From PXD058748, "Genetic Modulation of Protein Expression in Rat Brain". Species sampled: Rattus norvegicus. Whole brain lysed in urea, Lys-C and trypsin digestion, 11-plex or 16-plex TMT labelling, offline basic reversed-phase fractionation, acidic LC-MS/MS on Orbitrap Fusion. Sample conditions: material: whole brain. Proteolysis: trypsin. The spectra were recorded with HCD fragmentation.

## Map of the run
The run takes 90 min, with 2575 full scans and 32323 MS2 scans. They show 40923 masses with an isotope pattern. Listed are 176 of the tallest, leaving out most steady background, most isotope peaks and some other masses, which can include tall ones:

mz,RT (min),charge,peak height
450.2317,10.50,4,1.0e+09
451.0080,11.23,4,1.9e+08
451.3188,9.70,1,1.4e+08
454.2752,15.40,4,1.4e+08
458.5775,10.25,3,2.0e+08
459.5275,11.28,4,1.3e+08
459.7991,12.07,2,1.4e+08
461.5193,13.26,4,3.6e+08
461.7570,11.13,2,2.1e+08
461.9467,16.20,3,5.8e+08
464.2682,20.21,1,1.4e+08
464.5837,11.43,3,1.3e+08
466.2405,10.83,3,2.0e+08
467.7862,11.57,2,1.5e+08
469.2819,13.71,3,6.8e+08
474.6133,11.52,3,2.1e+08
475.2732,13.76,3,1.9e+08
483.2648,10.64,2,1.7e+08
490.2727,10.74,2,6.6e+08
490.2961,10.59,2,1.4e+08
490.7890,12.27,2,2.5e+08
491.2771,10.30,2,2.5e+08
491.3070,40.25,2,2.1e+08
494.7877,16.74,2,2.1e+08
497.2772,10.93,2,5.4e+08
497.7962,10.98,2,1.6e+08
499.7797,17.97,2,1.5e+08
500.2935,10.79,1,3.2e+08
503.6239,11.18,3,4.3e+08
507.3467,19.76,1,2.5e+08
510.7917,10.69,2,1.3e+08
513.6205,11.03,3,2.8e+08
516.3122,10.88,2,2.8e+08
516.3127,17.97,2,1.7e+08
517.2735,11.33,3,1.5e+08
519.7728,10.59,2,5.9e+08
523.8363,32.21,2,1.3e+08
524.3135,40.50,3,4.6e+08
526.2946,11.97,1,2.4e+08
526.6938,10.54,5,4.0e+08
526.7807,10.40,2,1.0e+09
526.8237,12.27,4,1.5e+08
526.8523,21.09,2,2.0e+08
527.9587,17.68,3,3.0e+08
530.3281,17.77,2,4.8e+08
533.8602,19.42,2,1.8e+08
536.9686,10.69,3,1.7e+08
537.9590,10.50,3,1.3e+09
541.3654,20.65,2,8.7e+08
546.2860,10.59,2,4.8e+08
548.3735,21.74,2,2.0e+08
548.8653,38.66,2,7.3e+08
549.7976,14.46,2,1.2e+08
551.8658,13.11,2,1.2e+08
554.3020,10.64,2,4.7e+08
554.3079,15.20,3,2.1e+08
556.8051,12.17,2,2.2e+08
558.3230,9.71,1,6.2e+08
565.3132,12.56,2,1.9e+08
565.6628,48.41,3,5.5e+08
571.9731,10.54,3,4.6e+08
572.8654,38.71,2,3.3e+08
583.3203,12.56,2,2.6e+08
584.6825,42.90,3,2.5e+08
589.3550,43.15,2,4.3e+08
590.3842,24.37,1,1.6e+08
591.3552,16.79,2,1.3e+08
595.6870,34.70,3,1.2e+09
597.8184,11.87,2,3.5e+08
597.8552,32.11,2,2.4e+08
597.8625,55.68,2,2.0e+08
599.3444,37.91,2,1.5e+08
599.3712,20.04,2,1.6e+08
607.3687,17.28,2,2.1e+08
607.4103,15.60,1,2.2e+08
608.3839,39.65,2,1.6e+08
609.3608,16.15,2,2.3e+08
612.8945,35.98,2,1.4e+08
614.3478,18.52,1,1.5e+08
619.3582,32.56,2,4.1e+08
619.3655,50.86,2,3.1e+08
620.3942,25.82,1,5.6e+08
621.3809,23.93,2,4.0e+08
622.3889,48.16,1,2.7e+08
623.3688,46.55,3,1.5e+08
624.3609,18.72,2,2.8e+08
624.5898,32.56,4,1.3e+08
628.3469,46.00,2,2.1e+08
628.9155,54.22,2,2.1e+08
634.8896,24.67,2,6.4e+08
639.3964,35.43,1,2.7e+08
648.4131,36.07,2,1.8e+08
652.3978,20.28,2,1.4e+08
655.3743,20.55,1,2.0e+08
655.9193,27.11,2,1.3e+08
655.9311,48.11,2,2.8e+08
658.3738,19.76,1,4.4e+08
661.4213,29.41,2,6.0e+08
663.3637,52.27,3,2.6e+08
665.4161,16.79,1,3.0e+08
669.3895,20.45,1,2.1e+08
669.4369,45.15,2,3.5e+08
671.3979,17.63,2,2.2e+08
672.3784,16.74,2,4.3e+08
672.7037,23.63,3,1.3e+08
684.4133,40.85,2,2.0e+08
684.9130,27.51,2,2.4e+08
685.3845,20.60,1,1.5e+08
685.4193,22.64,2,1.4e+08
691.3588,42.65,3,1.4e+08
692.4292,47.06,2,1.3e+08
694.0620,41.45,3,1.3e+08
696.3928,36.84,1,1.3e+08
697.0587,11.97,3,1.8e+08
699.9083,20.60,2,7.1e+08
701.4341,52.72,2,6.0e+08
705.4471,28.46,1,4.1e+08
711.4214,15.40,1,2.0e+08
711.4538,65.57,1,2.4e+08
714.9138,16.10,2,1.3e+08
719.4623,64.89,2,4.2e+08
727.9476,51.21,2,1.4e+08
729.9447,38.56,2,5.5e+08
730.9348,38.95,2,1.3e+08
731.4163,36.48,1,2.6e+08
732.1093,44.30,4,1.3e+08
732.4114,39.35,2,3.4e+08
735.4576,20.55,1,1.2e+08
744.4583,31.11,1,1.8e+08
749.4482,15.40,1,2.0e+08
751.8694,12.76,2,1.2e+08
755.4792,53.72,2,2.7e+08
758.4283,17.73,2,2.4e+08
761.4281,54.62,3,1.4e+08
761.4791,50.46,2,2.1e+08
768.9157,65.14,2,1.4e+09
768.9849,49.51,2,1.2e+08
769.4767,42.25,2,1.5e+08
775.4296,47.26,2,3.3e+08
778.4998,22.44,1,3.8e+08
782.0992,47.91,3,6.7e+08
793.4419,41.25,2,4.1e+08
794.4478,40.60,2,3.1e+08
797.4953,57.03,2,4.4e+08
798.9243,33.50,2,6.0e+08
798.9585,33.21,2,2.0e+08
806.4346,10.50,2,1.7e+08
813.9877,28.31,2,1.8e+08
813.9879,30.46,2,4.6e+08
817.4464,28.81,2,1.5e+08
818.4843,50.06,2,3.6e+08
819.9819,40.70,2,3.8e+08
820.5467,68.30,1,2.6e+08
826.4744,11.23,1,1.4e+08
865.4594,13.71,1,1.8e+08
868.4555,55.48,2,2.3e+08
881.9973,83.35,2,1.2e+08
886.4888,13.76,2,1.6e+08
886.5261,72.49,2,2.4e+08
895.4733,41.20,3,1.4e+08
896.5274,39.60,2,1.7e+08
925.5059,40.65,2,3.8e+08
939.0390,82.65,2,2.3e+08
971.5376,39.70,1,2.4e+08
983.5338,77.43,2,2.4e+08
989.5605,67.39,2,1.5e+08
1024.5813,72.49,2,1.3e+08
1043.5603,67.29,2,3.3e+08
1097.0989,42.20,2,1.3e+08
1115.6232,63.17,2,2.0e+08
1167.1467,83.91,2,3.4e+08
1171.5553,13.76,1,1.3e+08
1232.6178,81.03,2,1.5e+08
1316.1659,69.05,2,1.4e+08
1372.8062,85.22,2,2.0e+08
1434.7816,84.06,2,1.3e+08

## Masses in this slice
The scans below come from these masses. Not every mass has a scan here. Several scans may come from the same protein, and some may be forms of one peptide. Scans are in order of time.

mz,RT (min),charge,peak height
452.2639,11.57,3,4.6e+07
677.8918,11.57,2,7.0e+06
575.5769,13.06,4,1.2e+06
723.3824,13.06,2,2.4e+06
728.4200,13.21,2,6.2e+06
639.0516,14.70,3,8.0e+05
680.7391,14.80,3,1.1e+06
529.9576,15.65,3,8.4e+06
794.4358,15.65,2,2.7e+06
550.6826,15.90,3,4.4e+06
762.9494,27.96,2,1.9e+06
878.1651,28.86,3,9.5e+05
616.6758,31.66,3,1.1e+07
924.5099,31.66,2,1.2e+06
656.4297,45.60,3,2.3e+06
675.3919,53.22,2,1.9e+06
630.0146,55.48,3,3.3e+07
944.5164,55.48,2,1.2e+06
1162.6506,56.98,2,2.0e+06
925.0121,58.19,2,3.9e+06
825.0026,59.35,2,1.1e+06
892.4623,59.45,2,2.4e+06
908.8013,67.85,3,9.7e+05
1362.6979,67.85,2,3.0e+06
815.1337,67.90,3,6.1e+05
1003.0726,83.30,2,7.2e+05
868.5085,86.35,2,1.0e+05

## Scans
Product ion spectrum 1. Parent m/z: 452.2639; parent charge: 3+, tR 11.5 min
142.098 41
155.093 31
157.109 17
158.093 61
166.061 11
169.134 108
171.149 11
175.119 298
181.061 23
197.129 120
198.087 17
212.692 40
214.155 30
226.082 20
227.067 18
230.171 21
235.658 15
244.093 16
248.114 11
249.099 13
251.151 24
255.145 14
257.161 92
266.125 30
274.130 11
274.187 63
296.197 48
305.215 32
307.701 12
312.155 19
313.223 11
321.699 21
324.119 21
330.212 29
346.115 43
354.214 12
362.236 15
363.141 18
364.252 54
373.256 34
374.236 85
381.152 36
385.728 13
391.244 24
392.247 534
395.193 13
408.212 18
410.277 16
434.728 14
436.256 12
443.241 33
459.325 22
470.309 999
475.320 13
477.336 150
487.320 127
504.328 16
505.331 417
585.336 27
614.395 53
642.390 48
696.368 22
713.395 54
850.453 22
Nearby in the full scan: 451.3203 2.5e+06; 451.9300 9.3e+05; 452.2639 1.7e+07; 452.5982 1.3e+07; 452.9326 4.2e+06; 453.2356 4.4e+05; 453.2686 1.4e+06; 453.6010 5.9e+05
Ion assignments: y1 175.119 | y2 274.187 | y3 373.256 | y4 470.309 | y4^2 235.658 | y5 585.336 | y6 713.395 | y7 850.453 | b1 392.247 | b2 505.331 | b3 642.390 | b3^2 321.699 | b4^2 385.728 | b5^2 443.241 | y1-H2O 157.109 | y1-NH3 158.093 | y2-NH3 257.161 | y6-NH3 696.368 | b2-H2O 487.320 | b5-NH3^2 434.728 | a1 364.252 | a2 477.336 | a3 614.395 | internal PV-CO 169.134 | internal PV 197.129 | internal QD 244.093 | internal LH 251.151 | internal HQ 266.125 | internal PVV 296.197 | internal DPV 312.155 | internal HQD 381.152 | tag ion 305.215
ID: [+304.2071]-SLHQDPVVR
Certainty: 99%
From: Heat shock protein 105 kDa (Hsph1, Q66HA8)

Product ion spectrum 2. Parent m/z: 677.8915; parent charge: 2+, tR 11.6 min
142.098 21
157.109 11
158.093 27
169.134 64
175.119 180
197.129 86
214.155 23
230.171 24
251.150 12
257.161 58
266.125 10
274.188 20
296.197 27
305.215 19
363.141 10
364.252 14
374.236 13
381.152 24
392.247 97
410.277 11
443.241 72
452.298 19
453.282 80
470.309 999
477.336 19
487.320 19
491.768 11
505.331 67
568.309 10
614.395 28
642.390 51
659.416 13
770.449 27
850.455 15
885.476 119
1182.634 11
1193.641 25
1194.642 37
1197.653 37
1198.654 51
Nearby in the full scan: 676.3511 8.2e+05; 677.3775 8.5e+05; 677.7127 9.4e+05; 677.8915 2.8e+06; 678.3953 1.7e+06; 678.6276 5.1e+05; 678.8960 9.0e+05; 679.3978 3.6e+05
The same neutral mass as scan 1, at another charge and at about the same time. Recurring here: that scan's b1, b2, b3, b5^2, y1, y2, y4 and y7.
Ion assignments: y1 175.119 | y2 274.188 | y4 470.309 | y7 850.455 | b1 392.247 | b2 505.331 | b3 642.390 | b4 770.449 | b5 885.476 | b5^2 443.241 | b6^2 491.768 | y1-H2O 157.109 | y1-NH3 158.093 | y2-NH3 257.161 | y4-H2O 452.298 | y4-NH3 453.282 | y5-NH3 568.309 | b2-H2O 487.320 | a1 364.252 | a2 477.336 | a3 614.395 | internal PV-CO 169.134 | internal PV 197.129 | internal LH 251.150 | internal HQ 266.125 | internal PVV 296.197 | internal HQD 381.152 | tag ion 305.215
ID: [+304.2071]-SLHQDPVVR
Certainty: 99%
From: Heat shock protein 105 kDa (Hsph1, Q66HA8)

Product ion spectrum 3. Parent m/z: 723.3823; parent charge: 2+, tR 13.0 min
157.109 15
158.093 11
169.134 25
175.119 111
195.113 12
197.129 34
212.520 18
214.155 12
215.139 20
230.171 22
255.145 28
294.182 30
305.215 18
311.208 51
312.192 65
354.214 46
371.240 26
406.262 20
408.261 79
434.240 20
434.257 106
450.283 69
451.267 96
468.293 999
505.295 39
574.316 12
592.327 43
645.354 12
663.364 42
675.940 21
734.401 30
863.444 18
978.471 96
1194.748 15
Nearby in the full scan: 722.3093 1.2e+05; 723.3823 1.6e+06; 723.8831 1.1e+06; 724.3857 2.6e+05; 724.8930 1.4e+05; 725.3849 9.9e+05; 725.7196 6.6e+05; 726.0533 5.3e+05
Ion assignments: y1 175.119 | y3 371.240 | y4 468.293 | b1 434.257 | b2 505.295 | b3 592.327 | b4 663.364 | b5 734.401 | b6 863.444 | b7 978.471 | y1-H2O 157.109 | y1-NH3 158.093 | y3-NH3 354.214 | y4-H2O 450.283 | y4-NH3 451.267 | b3-H2O 574.316 | b4-H2O 645.354 | a1 406.262 | internal PV-CO 169.134 | internal PP 195.113 | internal PV 197.129 | internal PPV 294.182 | tag ion 305.215
ID: [+304.2071]-EASAAEDPPVR
Certainty: 99%
From: Basement membrane-specific heparan sulfate proteoglycan core protein (Lama1, D4A409)

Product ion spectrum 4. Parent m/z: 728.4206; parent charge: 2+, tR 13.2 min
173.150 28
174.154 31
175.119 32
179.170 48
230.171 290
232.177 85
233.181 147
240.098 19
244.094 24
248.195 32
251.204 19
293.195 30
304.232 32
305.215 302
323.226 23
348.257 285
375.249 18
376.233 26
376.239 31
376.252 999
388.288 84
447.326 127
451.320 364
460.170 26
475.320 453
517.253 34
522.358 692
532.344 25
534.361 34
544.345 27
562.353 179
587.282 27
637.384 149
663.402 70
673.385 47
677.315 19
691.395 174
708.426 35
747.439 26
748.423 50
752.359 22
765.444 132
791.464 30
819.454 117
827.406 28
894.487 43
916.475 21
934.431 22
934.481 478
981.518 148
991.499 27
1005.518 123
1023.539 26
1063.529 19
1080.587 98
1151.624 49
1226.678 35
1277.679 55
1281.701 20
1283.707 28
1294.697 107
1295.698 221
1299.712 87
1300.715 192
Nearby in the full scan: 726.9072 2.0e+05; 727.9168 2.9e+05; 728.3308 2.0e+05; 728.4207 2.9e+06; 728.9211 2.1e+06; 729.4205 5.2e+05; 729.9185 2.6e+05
Ion assignments: y1 451.320 | y2 522.358 | y3 637.384 | y4 765.444 | y5 894.487 | y6 981.518 | y7 1080.587 | b1 376.252 | b2 475.320 | b3 562.353 | b4 691.395 | b5 819.454 | b6 934.481 | b7 1005.518 | y4-H2O 747.439 | y4-NH3 748.423 | b3-H2O 544.345 | b4-H2O 673.385 | b6-H2O 916.475 | a1 348.257 | a2 447.326 | a3 534.361 | a4 663.402 | a5 791.464 | internal QD 244.094 | internal SEQD 460.170 | tag ion 305.215
ID: [+304.2071]-AVSEQDAK[+304.2071]
Certainty: 99%
From: Tyrosine 3-monooxygenase (Th, P04177)

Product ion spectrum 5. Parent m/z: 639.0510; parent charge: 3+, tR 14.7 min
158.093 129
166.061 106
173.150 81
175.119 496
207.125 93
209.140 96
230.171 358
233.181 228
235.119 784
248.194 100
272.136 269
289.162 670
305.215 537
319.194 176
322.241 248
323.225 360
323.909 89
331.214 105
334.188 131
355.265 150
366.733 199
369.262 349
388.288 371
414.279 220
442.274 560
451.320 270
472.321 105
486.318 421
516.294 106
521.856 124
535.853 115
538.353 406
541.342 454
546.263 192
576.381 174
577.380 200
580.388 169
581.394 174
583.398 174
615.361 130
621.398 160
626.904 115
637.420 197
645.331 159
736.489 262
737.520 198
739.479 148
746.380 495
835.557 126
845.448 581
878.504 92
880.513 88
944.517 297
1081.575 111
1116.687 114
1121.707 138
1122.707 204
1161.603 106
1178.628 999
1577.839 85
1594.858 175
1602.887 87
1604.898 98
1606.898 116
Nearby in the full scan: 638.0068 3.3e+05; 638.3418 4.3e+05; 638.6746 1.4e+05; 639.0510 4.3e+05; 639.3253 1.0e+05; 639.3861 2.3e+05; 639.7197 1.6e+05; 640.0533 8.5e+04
Ion assignments: y1 175.119 | y2 289.162 | y5 546.263 | y6 645.331 | y7 746.380 | y8 845.448 | y9 944.517 | y10 1081.575 | y11 1178.628 | b1 737.520 | b1^2 369.262 | b3^2 486.318 | b4^2 535.853 | y1-NH3 158.093 | y2-NH3 272.136 | y11-NH3 1161.603 | b5-H2O^2 576.381 | b6-H2O^2 626.904 | internal PHV 334.188 | tag ion 305.215
ID: [+304.2071]-K[+304.2071]PHVVTVAGENR
Certainty: 99%
From: SPT6 homolog, histone chaperone and transcription elongation factor (Supt6h, F1LR36)

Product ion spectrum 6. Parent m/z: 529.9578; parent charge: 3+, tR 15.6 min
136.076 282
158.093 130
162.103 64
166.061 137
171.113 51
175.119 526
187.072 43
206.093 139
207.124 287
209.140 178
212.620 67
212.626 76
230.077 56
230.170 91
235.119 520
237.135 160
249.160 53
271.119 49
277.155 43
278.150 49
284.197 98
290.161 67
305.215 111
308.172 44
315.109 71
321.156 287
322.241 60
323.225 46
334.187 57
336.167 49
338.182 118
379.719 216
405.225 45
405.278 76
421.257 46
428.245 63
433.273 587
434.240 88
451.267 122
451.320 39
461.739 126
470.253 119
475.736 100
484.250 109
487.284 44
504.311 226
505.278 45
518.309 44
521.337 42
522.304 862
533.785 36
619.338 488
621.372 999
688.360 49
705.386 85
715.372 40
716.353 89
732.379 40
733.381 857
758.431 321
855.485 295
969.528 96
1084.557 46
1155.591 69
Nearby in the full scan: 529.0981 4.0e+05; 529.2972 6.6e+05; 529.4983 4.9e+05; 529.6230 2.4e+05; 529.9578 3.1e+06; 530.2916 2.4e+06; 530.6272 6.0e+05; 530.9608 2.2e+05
Ion assignments: y1 175.119 | y2 338.182 | y3 451.267 | y4 522.304 | y5 621.372 | y6 758.431 | y6^2 379.719 | y7 855.485 | y7^2 428.245 | y8 969.528 | y9 1084.557 | y10 1155.591 | b1 433.273 | b2 504.311 | b3 619.338 | b4 733.381 | b6^2 484.250 | b7^2 533.785 | y1-NH3 158.093 | y2-NH3 321.156 | y3-NH3 434.240 | y4-NH3 505.278 | b2-NH3 487.284 | b4-H2O 715.372 | b4-NH3 716.353 | b6-NH3^2 475.736 | a1 405.278 | a4 705.386 | internal VA 171.113 | internal AD 187.072 | internal PH-CO 207.124 | internal HV-CO 209.140 | internal DN 230.077 | internal PH 235.119 | internal HV 237.135 | internal LY-CO 249.160 | internal LY 277.155 | internal VAL 284.197 | internal HVA 308.172 | internal PHV 334.187 | internal PHVA 405.225 | internal HVAL 421.257 | internal PHVAL 518.309 | imm. Y 136.076 | tag ion 305.215
ID: [+304.2071]-QADNPHVALYR
Certainty: 99%
From: Hypoxia up-regulated protein 1 (Hyou1, Q63617)

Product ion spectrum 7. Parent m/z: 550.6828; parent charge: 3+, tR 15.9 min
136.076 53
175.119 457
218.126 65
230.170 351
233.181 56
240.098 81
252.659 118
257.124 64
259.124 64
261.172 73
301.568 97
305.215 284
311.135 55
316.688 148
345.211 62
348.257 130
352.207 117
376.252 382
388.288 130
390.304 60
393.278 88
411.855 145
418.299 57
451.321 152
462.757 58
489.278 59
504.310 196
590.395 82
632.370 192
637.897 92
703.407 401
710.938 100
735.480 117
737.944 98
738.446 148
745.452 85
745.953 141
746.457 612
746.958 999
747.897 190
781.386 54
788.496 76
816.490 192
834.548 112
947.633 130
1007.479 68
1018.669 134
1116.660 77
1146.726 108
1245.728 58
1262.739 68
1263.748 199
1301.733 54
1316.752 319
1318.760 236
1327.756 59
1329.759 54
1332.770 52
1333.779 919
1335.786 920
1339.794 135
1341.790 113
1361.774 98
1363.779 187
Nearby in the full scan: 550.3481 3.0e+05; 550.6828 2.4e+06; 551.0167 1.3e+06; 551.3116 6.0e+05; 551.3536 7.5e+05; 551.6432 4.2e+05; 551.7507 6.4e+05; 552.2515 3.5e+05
Ion assignments: y1 175.119 | y3 735.480 | y4 834.548 | y5 947.633 | y6 1018.669 | y7 1146.726 | y8^2 637.897 | b1 376.252 | b2 504.310 | b3 632.370 | b4 703.407 | b5 816.490 | y2-NH3 590.395 | a1 348.257 | a5 788.496 | tag ion 305.215
ID: [+304.2071]-AQQALVQK[+304.2071]R
Certainty: 99%
From: ATP synthase peripheral stalk subunit b, mitochondrial (Atp5pb, P19511)

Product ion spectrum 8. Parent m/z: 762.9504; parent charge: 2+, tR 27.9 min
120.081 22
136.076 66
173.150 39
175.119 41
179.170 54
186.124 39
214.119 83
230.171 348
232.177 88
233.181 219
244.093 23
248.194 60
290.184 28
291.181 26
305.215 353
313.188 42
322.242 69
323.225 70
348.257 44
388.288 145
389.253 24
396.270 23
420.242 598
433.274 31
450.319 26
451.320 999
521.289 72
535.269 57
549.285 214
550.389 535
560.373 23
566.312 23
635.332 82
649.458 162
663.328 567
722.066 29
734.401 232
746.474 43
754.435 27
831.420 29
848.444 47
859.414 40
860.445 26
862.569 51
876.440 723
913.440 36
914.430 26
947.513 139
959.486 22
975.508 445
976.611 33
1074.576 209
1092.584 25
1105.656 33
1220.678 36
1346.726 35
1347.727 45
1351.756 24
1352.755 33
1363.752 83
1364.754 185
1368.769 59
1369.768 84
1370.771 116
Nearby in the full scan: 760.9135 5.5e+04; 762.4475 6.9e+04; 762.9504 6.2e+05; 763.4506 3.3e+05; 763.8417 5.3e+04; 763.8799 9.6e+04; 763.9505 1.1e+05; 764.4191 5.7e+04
Ion assignments: y1 451.320 | y2 550.389 | y3 649.458 | y5 862.569 | y6 976.611 | y7 1105.656 | b1 420.242 | b2 549.285 | b3 663.328 | b5 876.440 | b6 975.508 | b7 1074.576 | y4-NH3 746.474 | b5-NH3 859.414 | a2 521.289 | a3 635.332 | a5 848.444 | a6 947.513 | precursor-NH3^2 754.435 | internal NV-CO 186.124 | internal NV 214.119 | internal EN 244.093 | internal VNV 313.188 | tag ion 305.215
ID: [+304.2071]-DENVNVVK[+304.2071]
Certainty: 99%
From: Symplekin scaffold protein (Sympk, A0A0G2K1E5)

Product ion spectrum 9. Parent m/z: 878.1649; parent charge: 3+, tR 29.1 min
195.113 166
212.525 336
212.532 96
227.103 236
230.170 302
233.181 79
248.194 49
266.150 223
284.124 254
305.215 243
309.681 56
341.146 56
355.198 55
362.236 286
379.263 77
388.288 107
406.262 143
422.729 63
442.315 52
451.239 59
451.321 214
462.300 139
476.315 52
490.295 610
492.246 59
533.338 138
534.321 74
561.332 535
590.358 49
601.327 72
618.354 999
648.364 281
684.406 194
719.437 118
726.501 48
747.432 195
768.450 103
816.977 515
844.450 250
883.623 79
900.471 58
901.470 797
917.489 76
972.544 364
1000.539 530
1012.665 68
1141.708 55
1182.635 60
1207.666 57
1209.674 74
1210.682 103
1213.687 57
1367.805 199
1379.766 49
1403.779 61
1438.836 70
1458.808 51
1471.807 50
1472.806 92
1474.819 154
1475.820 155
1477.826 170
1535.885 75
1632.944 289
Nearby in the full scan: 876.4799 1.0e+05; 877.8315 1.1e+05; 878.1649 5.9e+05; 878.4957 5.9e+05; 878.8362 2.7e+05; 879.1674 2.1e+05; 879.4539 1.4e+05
Ion assignments: y1 451.321 | y2 883.623 | y2^2 442.315 | y3 1012.665 | y4 1141.708 | y6 1367.805 | y6^2 684.406 | y7 1438.836 | y8 1535.885 | y8^2 768.450 | y9 1632.944 | y9^2 816.977 | b1 362.236 | b2 490.295 | b3 561.332 | b4 618.354 | b6 844.450 | b7 901.470 | b8 1000.539 | b4-NH3 601.327 | a2 462.300 | a3 533.338 | a4 590.358 | a8 972.544 | internal PP 195.113 | internal PE 227.103 | internal PPA 266.150 | internal GPE 284.124 | internal GPEG 341.146 | internal PPAPE 492.246 | internal PEEEK[+304.2071] 917.489 | tag ion 305.215
ID: [+304.2071]-GQAGPEGVPPAPEEEK[+304.2071]K[+304.2071]
Certainty: 99%
From: Hypoxia up-regulated protein 1 (Hyou1, Q63617)

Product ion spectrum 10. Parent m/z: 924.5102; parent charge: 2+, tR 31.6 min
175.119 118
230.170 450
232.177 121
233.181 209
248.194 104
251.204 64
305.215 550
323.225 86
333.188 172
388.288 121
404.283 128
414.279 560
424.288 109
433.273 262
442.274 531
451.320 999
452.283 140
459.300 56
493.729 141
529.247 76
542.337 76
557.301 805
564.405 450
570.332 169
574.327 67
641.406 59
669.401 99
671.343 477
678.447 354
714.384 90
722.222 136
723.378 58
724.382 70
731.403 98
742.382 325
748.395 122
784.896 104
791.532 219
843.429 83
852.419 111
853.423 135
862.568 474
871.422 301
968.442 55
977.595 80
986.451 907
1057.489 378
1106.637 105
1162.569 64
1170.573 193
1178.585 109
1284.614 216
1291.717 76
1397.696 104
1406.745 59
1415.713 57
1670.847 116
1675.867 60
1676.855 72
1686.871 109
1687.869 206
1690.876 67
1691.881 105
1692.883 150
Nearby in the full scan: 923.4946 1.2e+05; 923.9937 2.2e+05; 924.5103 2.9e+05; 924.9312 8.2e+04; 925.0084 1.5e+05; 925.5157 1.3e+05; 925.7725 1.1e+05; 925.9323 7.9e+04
Ion assignments: y1 451.320 | y2 564.405 | y3 678.447 | y4 791.532 | y5 862.568 | y6 977.595 | y7 1106.637 | y9 1291.717 | y10 1406.745 | b1 442.274 | b2 557.301 | b3 671.343 | b4 742.382 | b5 871.422 | b6 986.451 | b6^2 493.729 | b7 1057.489 | b7^2 529.247 | b8 1170.573 | b9 1284.614 | b10 1397.696 | b6-H2O 968.442 | a1 414.279 | a4 714.384 | a5 843.429 | tag ion 305.215
ID: [+304.2071]-HDNAEDALNLK[+304.2071]
Certainty: 99%
From: Leucine-rich PPR motif-containing protein, mitochondrial (Lrpprc, Q5SGE0)

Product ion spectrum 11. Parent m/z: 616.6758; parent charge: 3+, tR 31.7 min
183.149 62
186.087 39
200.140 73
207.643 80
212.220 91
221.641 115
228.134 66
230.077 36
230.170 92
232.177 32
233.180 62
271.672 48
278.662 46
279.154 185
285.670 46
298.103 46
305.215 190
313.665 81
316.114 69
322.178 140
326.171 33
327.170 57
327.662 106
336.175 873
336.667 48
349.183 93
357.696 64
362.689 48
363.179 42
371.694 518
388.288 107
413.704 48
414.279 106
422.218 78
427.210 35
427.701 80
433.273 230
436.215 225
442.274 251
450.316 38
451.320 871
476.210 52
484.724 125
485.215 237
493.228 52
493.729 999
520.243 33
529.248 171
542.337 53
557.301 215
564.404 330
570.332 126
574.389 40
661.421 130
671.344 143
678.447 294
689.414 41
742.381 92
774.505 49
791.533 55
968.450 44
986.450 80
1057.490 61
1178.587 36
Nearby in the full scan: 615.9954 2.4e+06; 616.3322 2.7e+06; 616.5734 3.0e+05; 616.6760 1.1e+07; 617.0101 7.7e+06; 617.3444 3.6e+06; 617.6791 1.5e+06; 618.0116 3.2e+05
The same neutral mass as scan 10, in a different charge state and at about the same time. Recurring here: that scan's b6, b6^2, b7, b7^2, y1, y2, y3 and y4.
Ion assignments: y1 451.320 | y2 564.404 | y3 678.447 | y4 791.533 | b1 442.274 | b1^2 221.641 | b2 557.301 | b2^2 279.154 | b3 671.344 | b3^2 336.175 | b4 742.381 | b4^2 371.694 | b5^2 436.215 | b6 986.450 | b6^2 493.729 | b7 1057.490 | b7^2 529.248 | y3-NH3 661.421 | y4-NH3 774.505 | b3-H2O^2 327.170 | b3-NH3^2 327.662 | b4-H2O^2 362.689 | b4-NH3^2 363.179 | b5-H2O^2 427.210 | b5-NH3^2 427.701 | b6-H2O^2 484.724 | b6-NH3^2 485.215 | b7-H2O^2 520.243 | a1 414.279 | internal NA 186.087 | internal LN-CO 200.140 | internal LN 228.134 | internal DN 230.077 | internal AED-H2O 298.103 | internal AED 316.114 | tag ion 305.215
ID: [+304.2071]-HDNAEDALNLK[+304.2071]
Certainty: 99%
From: Leucine-rich PPR motif-containing protein, mitochondrial (Lrpprc, Q5SGE0)

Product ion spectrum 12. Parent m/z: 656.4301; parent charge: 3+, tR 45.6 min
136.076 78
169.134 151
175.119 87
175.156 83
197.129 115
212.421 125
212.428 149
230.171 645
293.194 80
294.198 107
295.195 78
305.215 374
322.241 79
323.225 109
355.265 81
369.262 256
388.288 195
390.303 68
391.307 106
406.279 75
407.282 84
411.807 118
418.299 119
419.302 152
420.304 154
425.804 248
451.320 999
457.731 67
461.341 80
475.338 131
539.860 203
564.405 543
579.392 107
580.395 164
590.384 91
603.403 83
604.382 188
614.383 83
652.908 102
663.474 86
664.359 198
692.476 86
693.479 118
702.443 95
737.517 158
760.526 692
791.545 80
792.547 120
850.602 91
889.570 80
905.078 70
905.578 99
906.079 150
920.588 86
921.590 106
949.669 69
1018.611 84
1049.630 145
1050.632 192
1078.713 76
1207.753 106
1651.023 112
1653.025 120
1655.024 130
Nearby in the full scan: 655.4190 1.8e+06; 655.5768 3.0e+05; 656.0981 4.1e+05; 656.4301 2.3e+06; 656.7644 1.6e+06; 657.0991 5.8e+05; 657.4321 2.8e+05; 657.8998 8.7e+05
Ion assignments: y1 451.320 | y2 564.405 | y3 663.474 | y4 760.526 | y5 889.570 | y6 1018.611 | b1 737.517 | b1^2 369.262 | b2 850.602 | b2^2 425.804 | b3 949.669 | b3^2 475.338 | b4 1078.713 | b4^2 539.860 | b5 1207.753 | b5^2 604.382 | b6^2 652.908 | b7^2 702.443 | internal PV-CO 169.134 | internal PV 197.129 | tag ion 305.215
ID: [+304.2071]-K[+304.2071]IVEEPVLK[+304.2071]
Certainty: 99%
From: Phosphatidylinositol 4-kinase alpha (Pi4ka, O08662)

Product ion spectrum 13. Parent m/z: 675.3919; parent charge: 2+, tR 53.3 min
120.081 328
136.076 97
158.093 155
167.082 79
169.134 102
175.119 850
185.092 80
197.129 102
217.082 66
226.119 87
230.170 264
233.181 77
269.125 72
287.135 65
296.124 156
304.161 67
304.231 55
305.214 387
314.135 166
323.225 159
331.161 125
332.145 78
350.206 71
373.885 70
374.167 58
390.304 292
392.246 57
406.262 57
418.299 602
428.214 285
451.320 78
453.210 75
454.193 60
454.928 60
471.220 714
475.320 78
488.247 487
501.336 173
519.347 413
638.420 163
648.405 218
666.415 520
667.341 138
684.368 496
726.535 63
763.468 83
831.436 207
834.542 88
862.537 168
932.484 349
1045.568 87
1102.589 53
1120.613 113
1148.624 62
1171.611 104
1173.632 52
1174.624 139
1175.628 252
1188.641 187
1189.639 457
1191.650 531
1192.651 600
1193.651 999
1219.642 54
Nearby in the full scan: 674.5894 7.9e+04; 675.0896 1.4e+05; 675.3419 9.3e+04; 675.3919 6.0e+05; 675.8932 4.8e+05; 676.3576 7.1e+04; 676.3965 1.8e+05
Ion assignments: y1 175.119 | y2 304.161 | y4 488.247 | y6 684.368 | y7 831.436 | y8 932.484 | b1 418.299 | b2 519.347 | b3 666.415 | b4 763.468 | b5 862.537 | y1-NH3 158.093 | y2-NH3 287.135 | y3-NH3 374.167 | y4-NH3 471.220 | y6-NH3 667.341 | b2-H2O 501.336 | b3-H2O 648.405 | a1 390.304 | a3 638.420 | a5 834.542 | internal PS-H2O 167.082 | internal PV-CO 169.134 | internal PS 185.092 | internal PV 197.129 | internal SE 217.082 | internal PSE-H2O 296.124 | internal PSE 314.135 | imm. F 120.081 | tag ion 305.214
ID: [+304.2071]-LTFPVPSER
Certainty: 99%
From: Membrane-associated phosphatidylinositol transfer protein 1 (Pitpnm1, Q5U2N3)

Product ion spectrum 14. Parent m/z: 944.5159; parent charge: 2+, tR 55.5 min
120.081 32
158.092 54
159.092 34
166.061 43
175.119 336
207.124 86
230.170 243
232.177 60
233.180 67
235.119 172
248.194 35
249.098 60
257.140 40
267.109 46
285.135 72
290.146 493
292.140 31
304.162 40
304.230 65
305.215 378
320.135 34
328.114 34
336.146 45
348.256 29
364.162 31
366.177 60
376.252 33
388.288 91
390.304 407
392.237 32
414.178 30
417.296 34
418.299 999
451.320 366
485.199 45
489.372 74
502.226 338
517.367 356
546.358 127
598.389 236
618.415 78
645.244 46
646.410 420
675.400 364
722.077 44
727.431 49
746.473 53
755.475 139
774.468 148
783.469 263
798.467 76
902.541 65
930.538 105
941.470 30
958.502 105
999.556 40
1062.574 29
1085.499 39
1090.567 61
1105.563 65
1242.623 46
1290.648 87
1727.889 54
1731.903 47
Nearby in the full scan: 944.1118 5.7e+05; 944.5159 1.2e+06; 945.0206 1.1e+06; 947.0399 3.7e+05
Ion assignments: y1 451.320 | y2 598.389 | y3 727.431 | y4 798.467 | y5 958.502 | y6 1105.563 | y7 1242.623 | b1 418.299 | b2 517.367 | b3 646.410 | b4 783.469 | b5 930.538 | b6 1090.567 | b8 1290.648 | y5-NH3 941.470 | a1 390.304 | a2 489.372 | a3 618.415 | a4 755.475 | a5 902.541 | a6 1062.574 | internal EH-H2O 249.098 | internal HF-CO 257.140 | internal EH 267.109 | internal HF 285.135 | internal VEH 366.177 | internal EHF 414.178 | imm. F 120.081 | tag ion 305.215
ID: [+304.2071]-LVEHFC[+57.0215]AEFK[+304.2071]
Certainty: 99%
From: Heat shock protein 105 kDa (Hsph1, Q66HA8)

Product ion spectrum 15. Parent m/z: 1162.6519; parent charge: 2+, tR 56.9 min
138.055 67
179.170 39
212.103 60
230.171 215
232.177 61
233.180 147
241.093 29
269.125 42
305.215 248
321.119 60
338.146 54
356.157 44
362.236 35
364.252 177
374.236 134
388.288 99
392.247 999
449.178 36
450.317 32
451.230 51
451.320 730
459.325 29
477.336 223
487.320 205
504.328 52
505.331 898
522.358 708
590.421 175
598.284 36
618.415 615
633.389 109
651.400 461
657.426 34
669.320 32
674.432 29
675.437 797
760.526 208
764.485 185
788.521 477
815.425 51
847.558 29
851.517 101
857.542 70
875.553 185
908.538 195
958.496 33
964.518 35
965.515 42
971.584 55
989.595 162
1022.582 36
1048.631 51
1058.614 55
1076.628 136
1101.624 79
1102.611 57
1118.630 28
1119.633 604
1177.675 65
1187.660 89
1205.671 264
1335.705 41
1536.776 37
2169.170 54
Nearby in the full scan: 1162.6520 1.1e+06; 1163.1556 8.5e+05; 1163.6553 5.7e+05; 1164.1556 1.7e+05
Ion assignments: y1 451.320 | y2 522.358 | y3 651.400 | y4 764.485 | y5 851.517 | y6 908.538 | y7 1022.582 | y8 1119.633 | y10 1335.705 | y12 1536.776 | b1 392.247 | b2 505.331 | b3 618.415 | b4 675.437 | b5 788.521 | b6 875.553 | b7 989.595 | b8 1076.628 | b9 1205.671 | y3-H2O 633.389 | y8-H2O 1101.624 | y8-NH3 1102.611 | b2-H2O 487.320 | b4-H2O 657.426 | b6-H2O 857.542 | b7-H2O 971.584 | b8-H2O 1058.614 | b9-H2O 1187.660 | a1 364.252 | a2 477.336 | a3 590.421 | a5 760.526 | a6 847.558 | a8 1048.631 | a9 1177.675 | internal PN 212.103 | internal PNG 269.125 | internal PNGS 356.157 | internal PNGSIE 598.284 | tag ion 305.215
ID: [+304.2071]-SLLGLSNSEPNGSIEAK[+304.2071]
Certainty: 99%
From: Striatin-3 (Strn3, P58405)

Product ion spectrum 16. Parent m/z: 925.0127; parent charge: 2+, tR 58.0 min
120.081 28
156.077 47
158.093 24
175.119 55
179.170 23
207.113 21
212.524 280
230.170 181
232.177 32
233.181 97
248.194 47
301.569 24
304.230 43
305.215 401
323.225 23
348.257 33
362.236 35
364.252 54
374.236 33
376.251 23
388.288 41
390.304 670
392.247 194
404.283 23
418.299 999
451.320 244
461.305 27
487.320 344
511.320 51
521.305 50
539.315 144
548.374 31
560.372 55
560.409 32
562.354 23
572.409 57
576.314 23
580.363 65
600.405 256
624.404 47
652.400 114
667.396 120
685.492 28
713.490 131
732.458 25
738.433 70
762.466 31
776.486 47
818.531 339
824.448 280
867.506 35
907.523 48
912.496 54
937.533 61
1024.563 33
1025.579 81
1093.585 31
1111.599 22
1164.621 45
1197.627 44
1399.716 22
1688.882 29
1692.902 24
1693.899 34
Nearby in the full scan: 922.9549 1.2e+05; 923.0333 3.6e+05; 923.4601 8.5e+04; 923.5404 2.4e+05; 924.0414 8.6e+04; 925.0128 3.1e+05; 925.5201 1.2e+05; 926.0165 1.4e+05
Ion assignments: y1 451.320 | y2 580.363 | y3 667.396 | y4 738.433 | y6 912.496 | y7 1025.579 | y9 1197.627 | b1 392.247 | b2 539.315 | b3 652.400 | b5 824.448 | b6 937.533 | b7 1024.563 | b8 1111.599 | y2-H2O 562.354 | b2-H2O 521.305 | b8-H2O 1093.585 | b9-H2O 1164.621 | a1 364.252 | a2 511.320 | a3 624.404 | imm. F 120.081 | tag ion 305.215
ID: [+304.2071]-SFLGDLSSASEK[+304.2071]
Certainty: 99%
From: non-specific serine/threonine protein kinase (Ttbk2, A0A8I6AER0)

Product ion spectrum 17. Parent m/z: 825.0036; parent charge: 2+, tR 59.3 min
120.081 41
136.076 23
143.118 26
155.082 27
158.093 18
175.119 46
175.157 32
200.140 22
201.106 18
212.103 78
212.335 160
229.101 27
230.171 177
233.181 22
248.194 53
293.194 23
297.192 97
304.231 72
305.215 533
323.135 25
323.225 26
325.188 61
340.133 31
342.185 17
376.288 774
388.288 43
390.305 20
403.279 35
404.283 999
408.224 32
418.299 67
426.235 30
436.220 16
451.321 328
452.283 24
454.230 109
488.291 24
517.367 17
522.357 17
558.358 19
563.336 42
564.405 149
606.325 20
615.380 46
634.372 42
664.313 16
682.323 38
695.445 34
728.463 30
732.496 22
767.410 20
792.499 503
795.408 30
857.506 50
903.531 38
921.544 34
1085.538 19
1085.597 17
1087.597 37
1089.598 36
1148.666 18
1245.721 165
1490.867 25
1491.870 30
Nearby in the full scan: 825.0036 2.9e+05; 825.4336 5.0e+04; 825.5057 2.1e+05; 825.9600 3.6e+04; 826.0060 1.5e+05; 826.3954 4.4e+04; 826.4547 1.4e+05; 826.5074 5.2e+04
Ion assignments: y1 451.321 | y2 564.405 | y3 695.445 | y4 792.499 | y5 921.544 | y8 1148.666 | y9 1245.721 | b1 404.283 | b3 558.358 | b4 615.380 | b5 728.463 | b6 857.506 | b8 1085.597 | y5-H2O 903.531 | a1 376.288 | internal PG 155.082 | internal PM-CO 201.106 | internal PGG 212.103 | internal PM 229.101 | internal PGGI 325.188 | internal PML 342.185 | internal PGGIE 454.230 | tag ion 305.215
ID: [+304.2071]-VPGGIEPMLK[+304.2071]
Certainty: 99%
From: Cullin-5 (Cul5, Q9JJ31)

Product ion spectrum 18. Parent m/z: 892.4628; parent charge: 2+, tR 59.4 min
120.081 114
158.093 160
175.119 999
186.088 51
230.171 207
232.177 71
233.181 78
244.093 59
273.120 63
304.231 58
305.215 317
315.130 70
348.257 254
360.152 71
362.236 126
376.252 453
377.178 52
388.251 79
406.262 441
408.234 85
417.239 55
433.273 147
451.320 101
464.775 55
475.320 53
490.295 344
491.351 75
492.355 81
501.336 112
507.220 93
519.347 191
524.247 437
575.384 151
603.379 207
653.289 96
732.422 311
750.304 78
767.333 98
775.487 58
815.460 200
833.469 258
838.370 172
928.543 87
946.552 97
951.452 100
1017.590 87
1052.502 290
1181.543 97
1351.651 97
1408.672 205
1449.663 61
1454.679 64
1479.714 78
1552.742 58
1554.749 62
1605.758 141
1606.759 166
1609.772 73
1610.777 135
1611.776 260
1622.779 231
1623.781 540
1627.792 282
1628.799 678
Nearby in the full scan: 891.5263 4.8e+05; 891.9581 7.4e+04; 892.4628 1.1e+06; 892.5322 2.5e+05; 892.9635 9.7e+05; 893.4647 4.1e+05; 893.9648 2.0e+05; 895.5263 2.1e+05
Ion assignments: y1 175.119 | y3 377.178 | y4 524.247 | y5 653.289 | y6 767.333 | y7 838.370 | y8 951.452 | y9 1052.502 | y10 1181.543 | y12 1351.651 | y13 1408.672 | b1 376.252 | b2 433.273 | b3 490.295 | b4 603.379 | b5 732.422 | b6 833.469 | b7 946.552 | b8 1017.590 | y1-NH3 158.093 | y2-NH3 273.120 | y3-NH3 360.152 | y4-NH3 507.220 | y6-NH3 750.304 | b6-H2O 815.460 | b7-H2O 928.543 | a1 348.257 | a4 575.384 | internal AN 186.088 | internal NE 244.093 | internal ANE 315.130 | imm. F 120.081 | tag ion 305.215
ID: [+304.2071]-AGGIETIANEFSDR
Certainty: 99%
From: Heat shock protein 105 kDa (Hsph1, Q66HA8)

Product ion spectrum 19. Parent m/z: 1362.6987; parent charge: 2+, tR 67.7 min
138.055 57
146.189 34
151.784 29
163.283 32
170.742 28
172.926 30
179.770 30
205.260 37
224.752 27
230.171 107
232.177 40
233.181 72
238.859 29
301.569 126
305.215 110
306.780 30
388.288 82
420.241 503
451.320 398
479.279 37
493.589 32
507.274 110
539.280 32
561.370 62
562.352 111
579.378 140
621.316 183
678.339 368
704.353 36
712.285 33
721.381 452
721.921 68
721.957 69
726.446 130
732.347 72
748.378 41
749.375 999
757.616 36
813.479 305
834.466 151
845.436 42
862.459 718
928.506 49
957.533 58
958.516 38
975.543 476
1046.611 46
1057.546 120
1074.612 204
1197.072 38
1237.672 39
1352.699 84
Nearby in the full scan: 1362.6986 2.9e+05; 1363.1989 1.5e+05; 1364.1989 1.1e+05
Ion assignments: y1 451.320 | y2 579.378 | y3 726.446 | y4 813.479 | y5 928.506 | y6 1057.546 | b1 420.241 | b2 507.274 | b3 621.316 | b4 678.339 | b5 749.375 | b6 862.459 | b7 975.543 | b8 1074.612 | b9 1237.672 | b10 1352.699 | y2-H2O 561.370 | y2-NH3 562.352 | b5-NH3 732.347 | b6-NH3 845.436 | b7-H2O 957.533 | b7-NH3 958.516 | a2 479.279 | a5 721.381 | a6 834.466 | a8 1046.611 | tag ion 305.215
ID: [+304.2071]-DSNGAILVYDVTDEDSFQK[+304.2071]
Certainty: 99%
From: Ras-related protein Rab-21 (Rab21, Q6AXT5)

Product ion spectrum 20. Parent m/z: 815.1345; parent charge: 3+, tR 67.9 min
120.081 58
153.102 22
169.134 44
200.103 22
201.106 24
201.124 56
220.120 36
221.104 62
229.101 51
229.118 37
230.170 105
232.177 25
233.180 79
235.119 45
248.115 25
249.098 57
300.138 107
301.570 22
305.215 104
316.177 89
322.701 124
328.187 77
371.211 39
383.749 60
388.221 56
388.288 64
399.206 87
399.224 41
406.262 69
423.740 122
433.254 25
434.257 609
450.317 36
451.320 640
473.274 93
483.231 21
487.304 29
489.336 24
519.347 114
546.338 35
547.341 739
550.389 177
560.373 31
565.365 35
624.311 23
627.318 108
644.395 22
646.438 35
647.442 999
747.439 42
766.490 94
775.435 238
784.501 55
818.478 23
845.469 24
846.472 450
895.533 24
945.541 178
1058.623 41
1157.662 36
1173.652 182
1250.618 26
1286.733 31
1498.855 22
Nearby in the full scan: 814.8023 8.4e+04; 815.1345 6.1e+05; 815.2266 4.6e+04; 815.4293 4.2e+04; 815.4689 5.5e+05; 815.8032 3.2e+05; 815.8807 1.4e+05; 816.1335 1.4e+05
Ion assignments: y1 451.320 | y2 550.389 | y3 647.442 | y4 784.501 | y8 1157.662 | y11 1498.855 | b1 434.257 | b2 547.341 | b3 644.395 | b4 775.435 | b5 846.472 | b6 945.541 | b7 1058.623 | b8 1173.652 | b9 1286.733 | y4-H2O 766.490 | y5-NH3 895.533 | a1 406.262 | a2 519.347 | a4 747.439 | a5 818.478 | internal AQ 200.103 | internal PM-CO 201.106 | internal IS 201.124 | internal PM 229.101 | internal LD 229.118 | internal HP 235.119 | internal PMA 300.138 | internal VLD 328.187 | internal PMAV 399.206 | internal AVLD 399.224 | internal PMAVLD 627.318 | tag ion 305.215
ID: [+304.2071]-EIPMAVLDISSAQHPVK[+304.2071]
Certainty: 99%
From: Plexin domain containing 1 (Plxdc1, D3ZEE4)

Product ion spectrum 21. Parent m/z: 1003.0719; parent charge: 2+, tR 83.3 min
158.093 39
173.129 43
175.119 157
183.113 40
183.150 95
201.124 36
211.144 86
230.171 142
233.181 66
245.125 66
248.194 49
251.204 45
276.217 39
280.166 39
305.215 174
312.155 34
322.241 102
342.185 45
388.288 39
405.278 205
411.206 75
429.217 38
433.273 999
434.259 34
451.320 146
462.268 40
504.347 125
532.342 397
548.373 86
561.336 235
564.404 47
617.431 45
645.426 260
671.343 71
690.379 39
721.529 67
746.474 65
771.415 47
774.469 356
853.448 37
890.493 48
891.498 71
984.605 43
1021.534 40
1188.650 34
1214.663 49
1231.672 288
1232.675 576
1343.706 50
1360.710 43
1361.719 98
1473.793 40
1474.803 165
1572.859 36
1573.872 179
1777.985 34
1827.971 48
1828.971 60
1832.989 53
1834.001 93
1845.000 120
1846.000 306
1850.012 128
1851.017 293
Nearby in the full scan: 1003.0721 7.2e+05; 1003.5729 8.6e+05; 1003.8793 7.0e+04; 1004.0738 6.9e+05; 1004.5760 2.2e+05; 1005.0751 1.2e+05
Ion assignments: y1 175.119 | y4 462.268 | y5 561.336 | y6 690.379 | y8 890.493 | y9 1021.534 | y11 1231.672 | y12 1360.710 | y13 1473.793 | y14 1572.859 | b1 433.273 | b2 532.342 | b3 645.426 | b4 774.469 | b6 984.605 | y1-NH3 158.093 | y2-NH3 245.125 | a1 405.278 | a2 504.347 | a3 617.431 | a4 746.474 | internal SL-CO 173.129 | internal SL-H2O 183.113 | internal PL-CO 183.150 | internal SL 201.124 | internal PL 211.144 | internal PLM 342.185 | internal PLMS 429.217 | internal PLMSLE 671.343 | tag ion 305.215
ID: [+304.2071]-QVLEPLMSLEVTVSR
Certainty: 99%
From: Ribosome-releasing factor 2, mitochondrial (Gfm2, Q5BJP6)

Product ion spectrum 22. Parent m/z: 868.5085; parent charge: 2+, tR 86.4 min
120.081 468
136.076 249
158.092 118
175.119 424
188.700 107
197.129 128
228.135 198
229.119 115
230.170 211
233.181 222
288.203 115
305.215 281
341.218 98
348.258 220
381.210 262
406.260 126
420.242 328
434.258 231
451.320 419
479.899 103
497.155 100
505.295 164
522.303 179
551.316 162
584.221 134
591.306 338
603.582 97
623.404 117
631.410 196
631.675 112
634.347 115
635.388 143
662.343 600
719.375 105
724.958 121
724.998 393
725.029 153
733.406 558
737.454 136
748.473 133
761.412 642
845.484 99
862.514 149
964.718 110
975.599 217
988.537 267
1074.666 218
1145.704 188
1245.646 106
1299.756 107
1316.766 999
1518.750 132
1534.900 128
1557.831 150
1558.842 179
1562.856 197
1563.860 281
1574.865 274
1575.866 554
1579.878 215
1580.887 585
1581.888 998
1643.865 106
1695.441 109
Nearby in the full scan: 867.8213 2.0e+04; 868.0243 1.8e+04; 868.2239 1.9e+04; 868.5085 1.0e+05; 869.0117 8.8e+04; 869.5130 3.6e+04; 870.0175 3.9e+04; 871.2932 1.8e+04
Ion assignments: y1 175.119 | y2 288.203 | y4 522.303 | y5 635.388 | y6 748.473 | y7 862.514 | y8 975.599 | y9 1074.666 | y10 1145.704 | y12 1316.766 | b1 420.242 | b3 591.306 | b4 662.343 | b5 761.412 | b7 988.537 | y1-NH3 158.092 | y7-NH3 845.484 | a4 634.347 | internal LNL 341.218 | imm. F 120.081 | tag ion 305.215
ID: [+304.2071]-DGNAVLNLLFSLR
Certainty: 99%
From: Tyrosine 3-monooxygenase (Th, P04177)

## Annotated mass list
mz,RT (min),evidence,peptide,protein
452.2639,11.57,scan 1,[+304.2071]-SLHQDPVVR,Hsph1
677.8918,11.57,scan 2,[+304.2071]-SLHQDPVVR,Hsph1
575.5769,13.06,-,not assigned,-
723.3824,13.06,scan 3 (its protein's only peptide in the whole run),[+304.2071]-EASAAEDPPVR,Lama1 (rests on one peptide)
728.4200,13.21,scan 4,[+304.2071]-AVSEQDAK[+304.2071],Th
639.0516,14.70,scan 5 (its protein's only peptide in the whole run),[+304.2071]-K[+304.2071]PHVVTVAGENR,Supt6h (rests on one peptide)
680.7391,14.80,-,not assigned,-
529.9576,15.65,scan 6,[+304.2071]-QADNPHVALYR,Hyou1
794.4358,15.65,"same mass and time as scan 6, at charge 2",[+304.2071]-QADNPHVALYR,Hyou1
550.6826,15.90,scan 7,[+304.2071]-AQQALVQK[+304.2071]R,Atp5pb
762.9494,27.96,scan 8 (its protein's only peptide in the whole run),[+304.2071]-DENVNVVK[+304.2071],Sympk (rests on one peptide)
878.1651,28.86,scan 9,[+304.2071]-GQAGPEGVPPAPEEEK[+304.2071]K[+304.2071],Hyou1
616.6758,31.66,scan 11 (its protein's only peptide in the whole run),[+304.2071]-HDNAEDALNLK[+304.2071],Lrpprc (rests on one peptide)
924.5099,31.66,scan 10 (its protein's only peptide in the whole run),[+304.2071]-HDNAEDALNLK[+304.2071],Lrpprc (rests on one peptide)
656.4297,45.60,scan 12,[+304.2071]-K[+304.2071]IVEEPVLK[+304.2071],Pi4ka
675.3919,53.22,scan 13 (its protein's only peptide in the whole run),[+304.2071]-LTFPVPSER,Pitpnm1 (rests on one peptide)
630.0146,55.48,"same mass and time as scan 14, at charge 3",[+304.2071]-LVEHFC[+57.0215]AEFK[+304.2071],Hsph1
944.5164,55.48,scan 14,[+304.2071]-LVEHFC[+57.0215]AEFK[+304.2071],Hsph1
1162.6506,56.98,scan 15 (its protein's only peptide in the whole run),[+304.2071]-SLLGLSNSEPNGSIEAK[+304.2071],Strn3 (rests on one peptide)
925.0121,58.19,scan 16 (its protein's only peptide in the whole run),[+304.2071]-SFLGDLSSASEK[+304.2071],Ttbk2 (rests on one peptide)
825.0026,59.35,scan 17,[+304.2071]-VPGGIEPMLK[+304.2071],Cul5
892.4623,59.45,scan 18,[+304.2071]-AGGIETIANEFSDR,Hsph1
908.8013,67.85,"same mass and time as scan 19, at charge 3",[+304.2071]-DSNGAILVYDVTDEDSFQK[+304.2071],Rab21
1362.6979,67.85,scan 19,[+304.2071]-DSNGAILVYDVTDEDSFQK[+304.2071],Rab21
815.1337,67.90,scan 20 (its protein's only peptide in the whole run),[+304.2071]-EIPMAVLDISSAQHPVK[+304.2071],Plxdc1 (rests on one peptide)
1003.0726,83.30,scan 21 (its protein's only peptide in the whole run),[+304.2071]-QVLEPLMSLEVTVSR,Gfm2 (rests on one peptide)
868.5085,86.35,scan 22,[+304.2071]-DGNAVLNLLFSLR,Th

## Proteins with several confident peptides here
- Scans 1, 2, 14 and 18: 3 peptides of Heat shock protein 105 kDa (Hsph1, Q66HA8). These scans cover residues 20-33, 240-249 and 774-782 of its 858 residues.
- Scans 4 and 22: 2 peptides of Tyrosine 3-monooxygenase (Th, P04177). These scans cover residues 17-24 and 78-90 of its 498 residues.
- Scans 6 and 9: 2 peptides of Hypoxia up-regulated protein 1 (Hyou1, Q63617). These scans cover residues 107-117 and 670-686 of its 999 residues.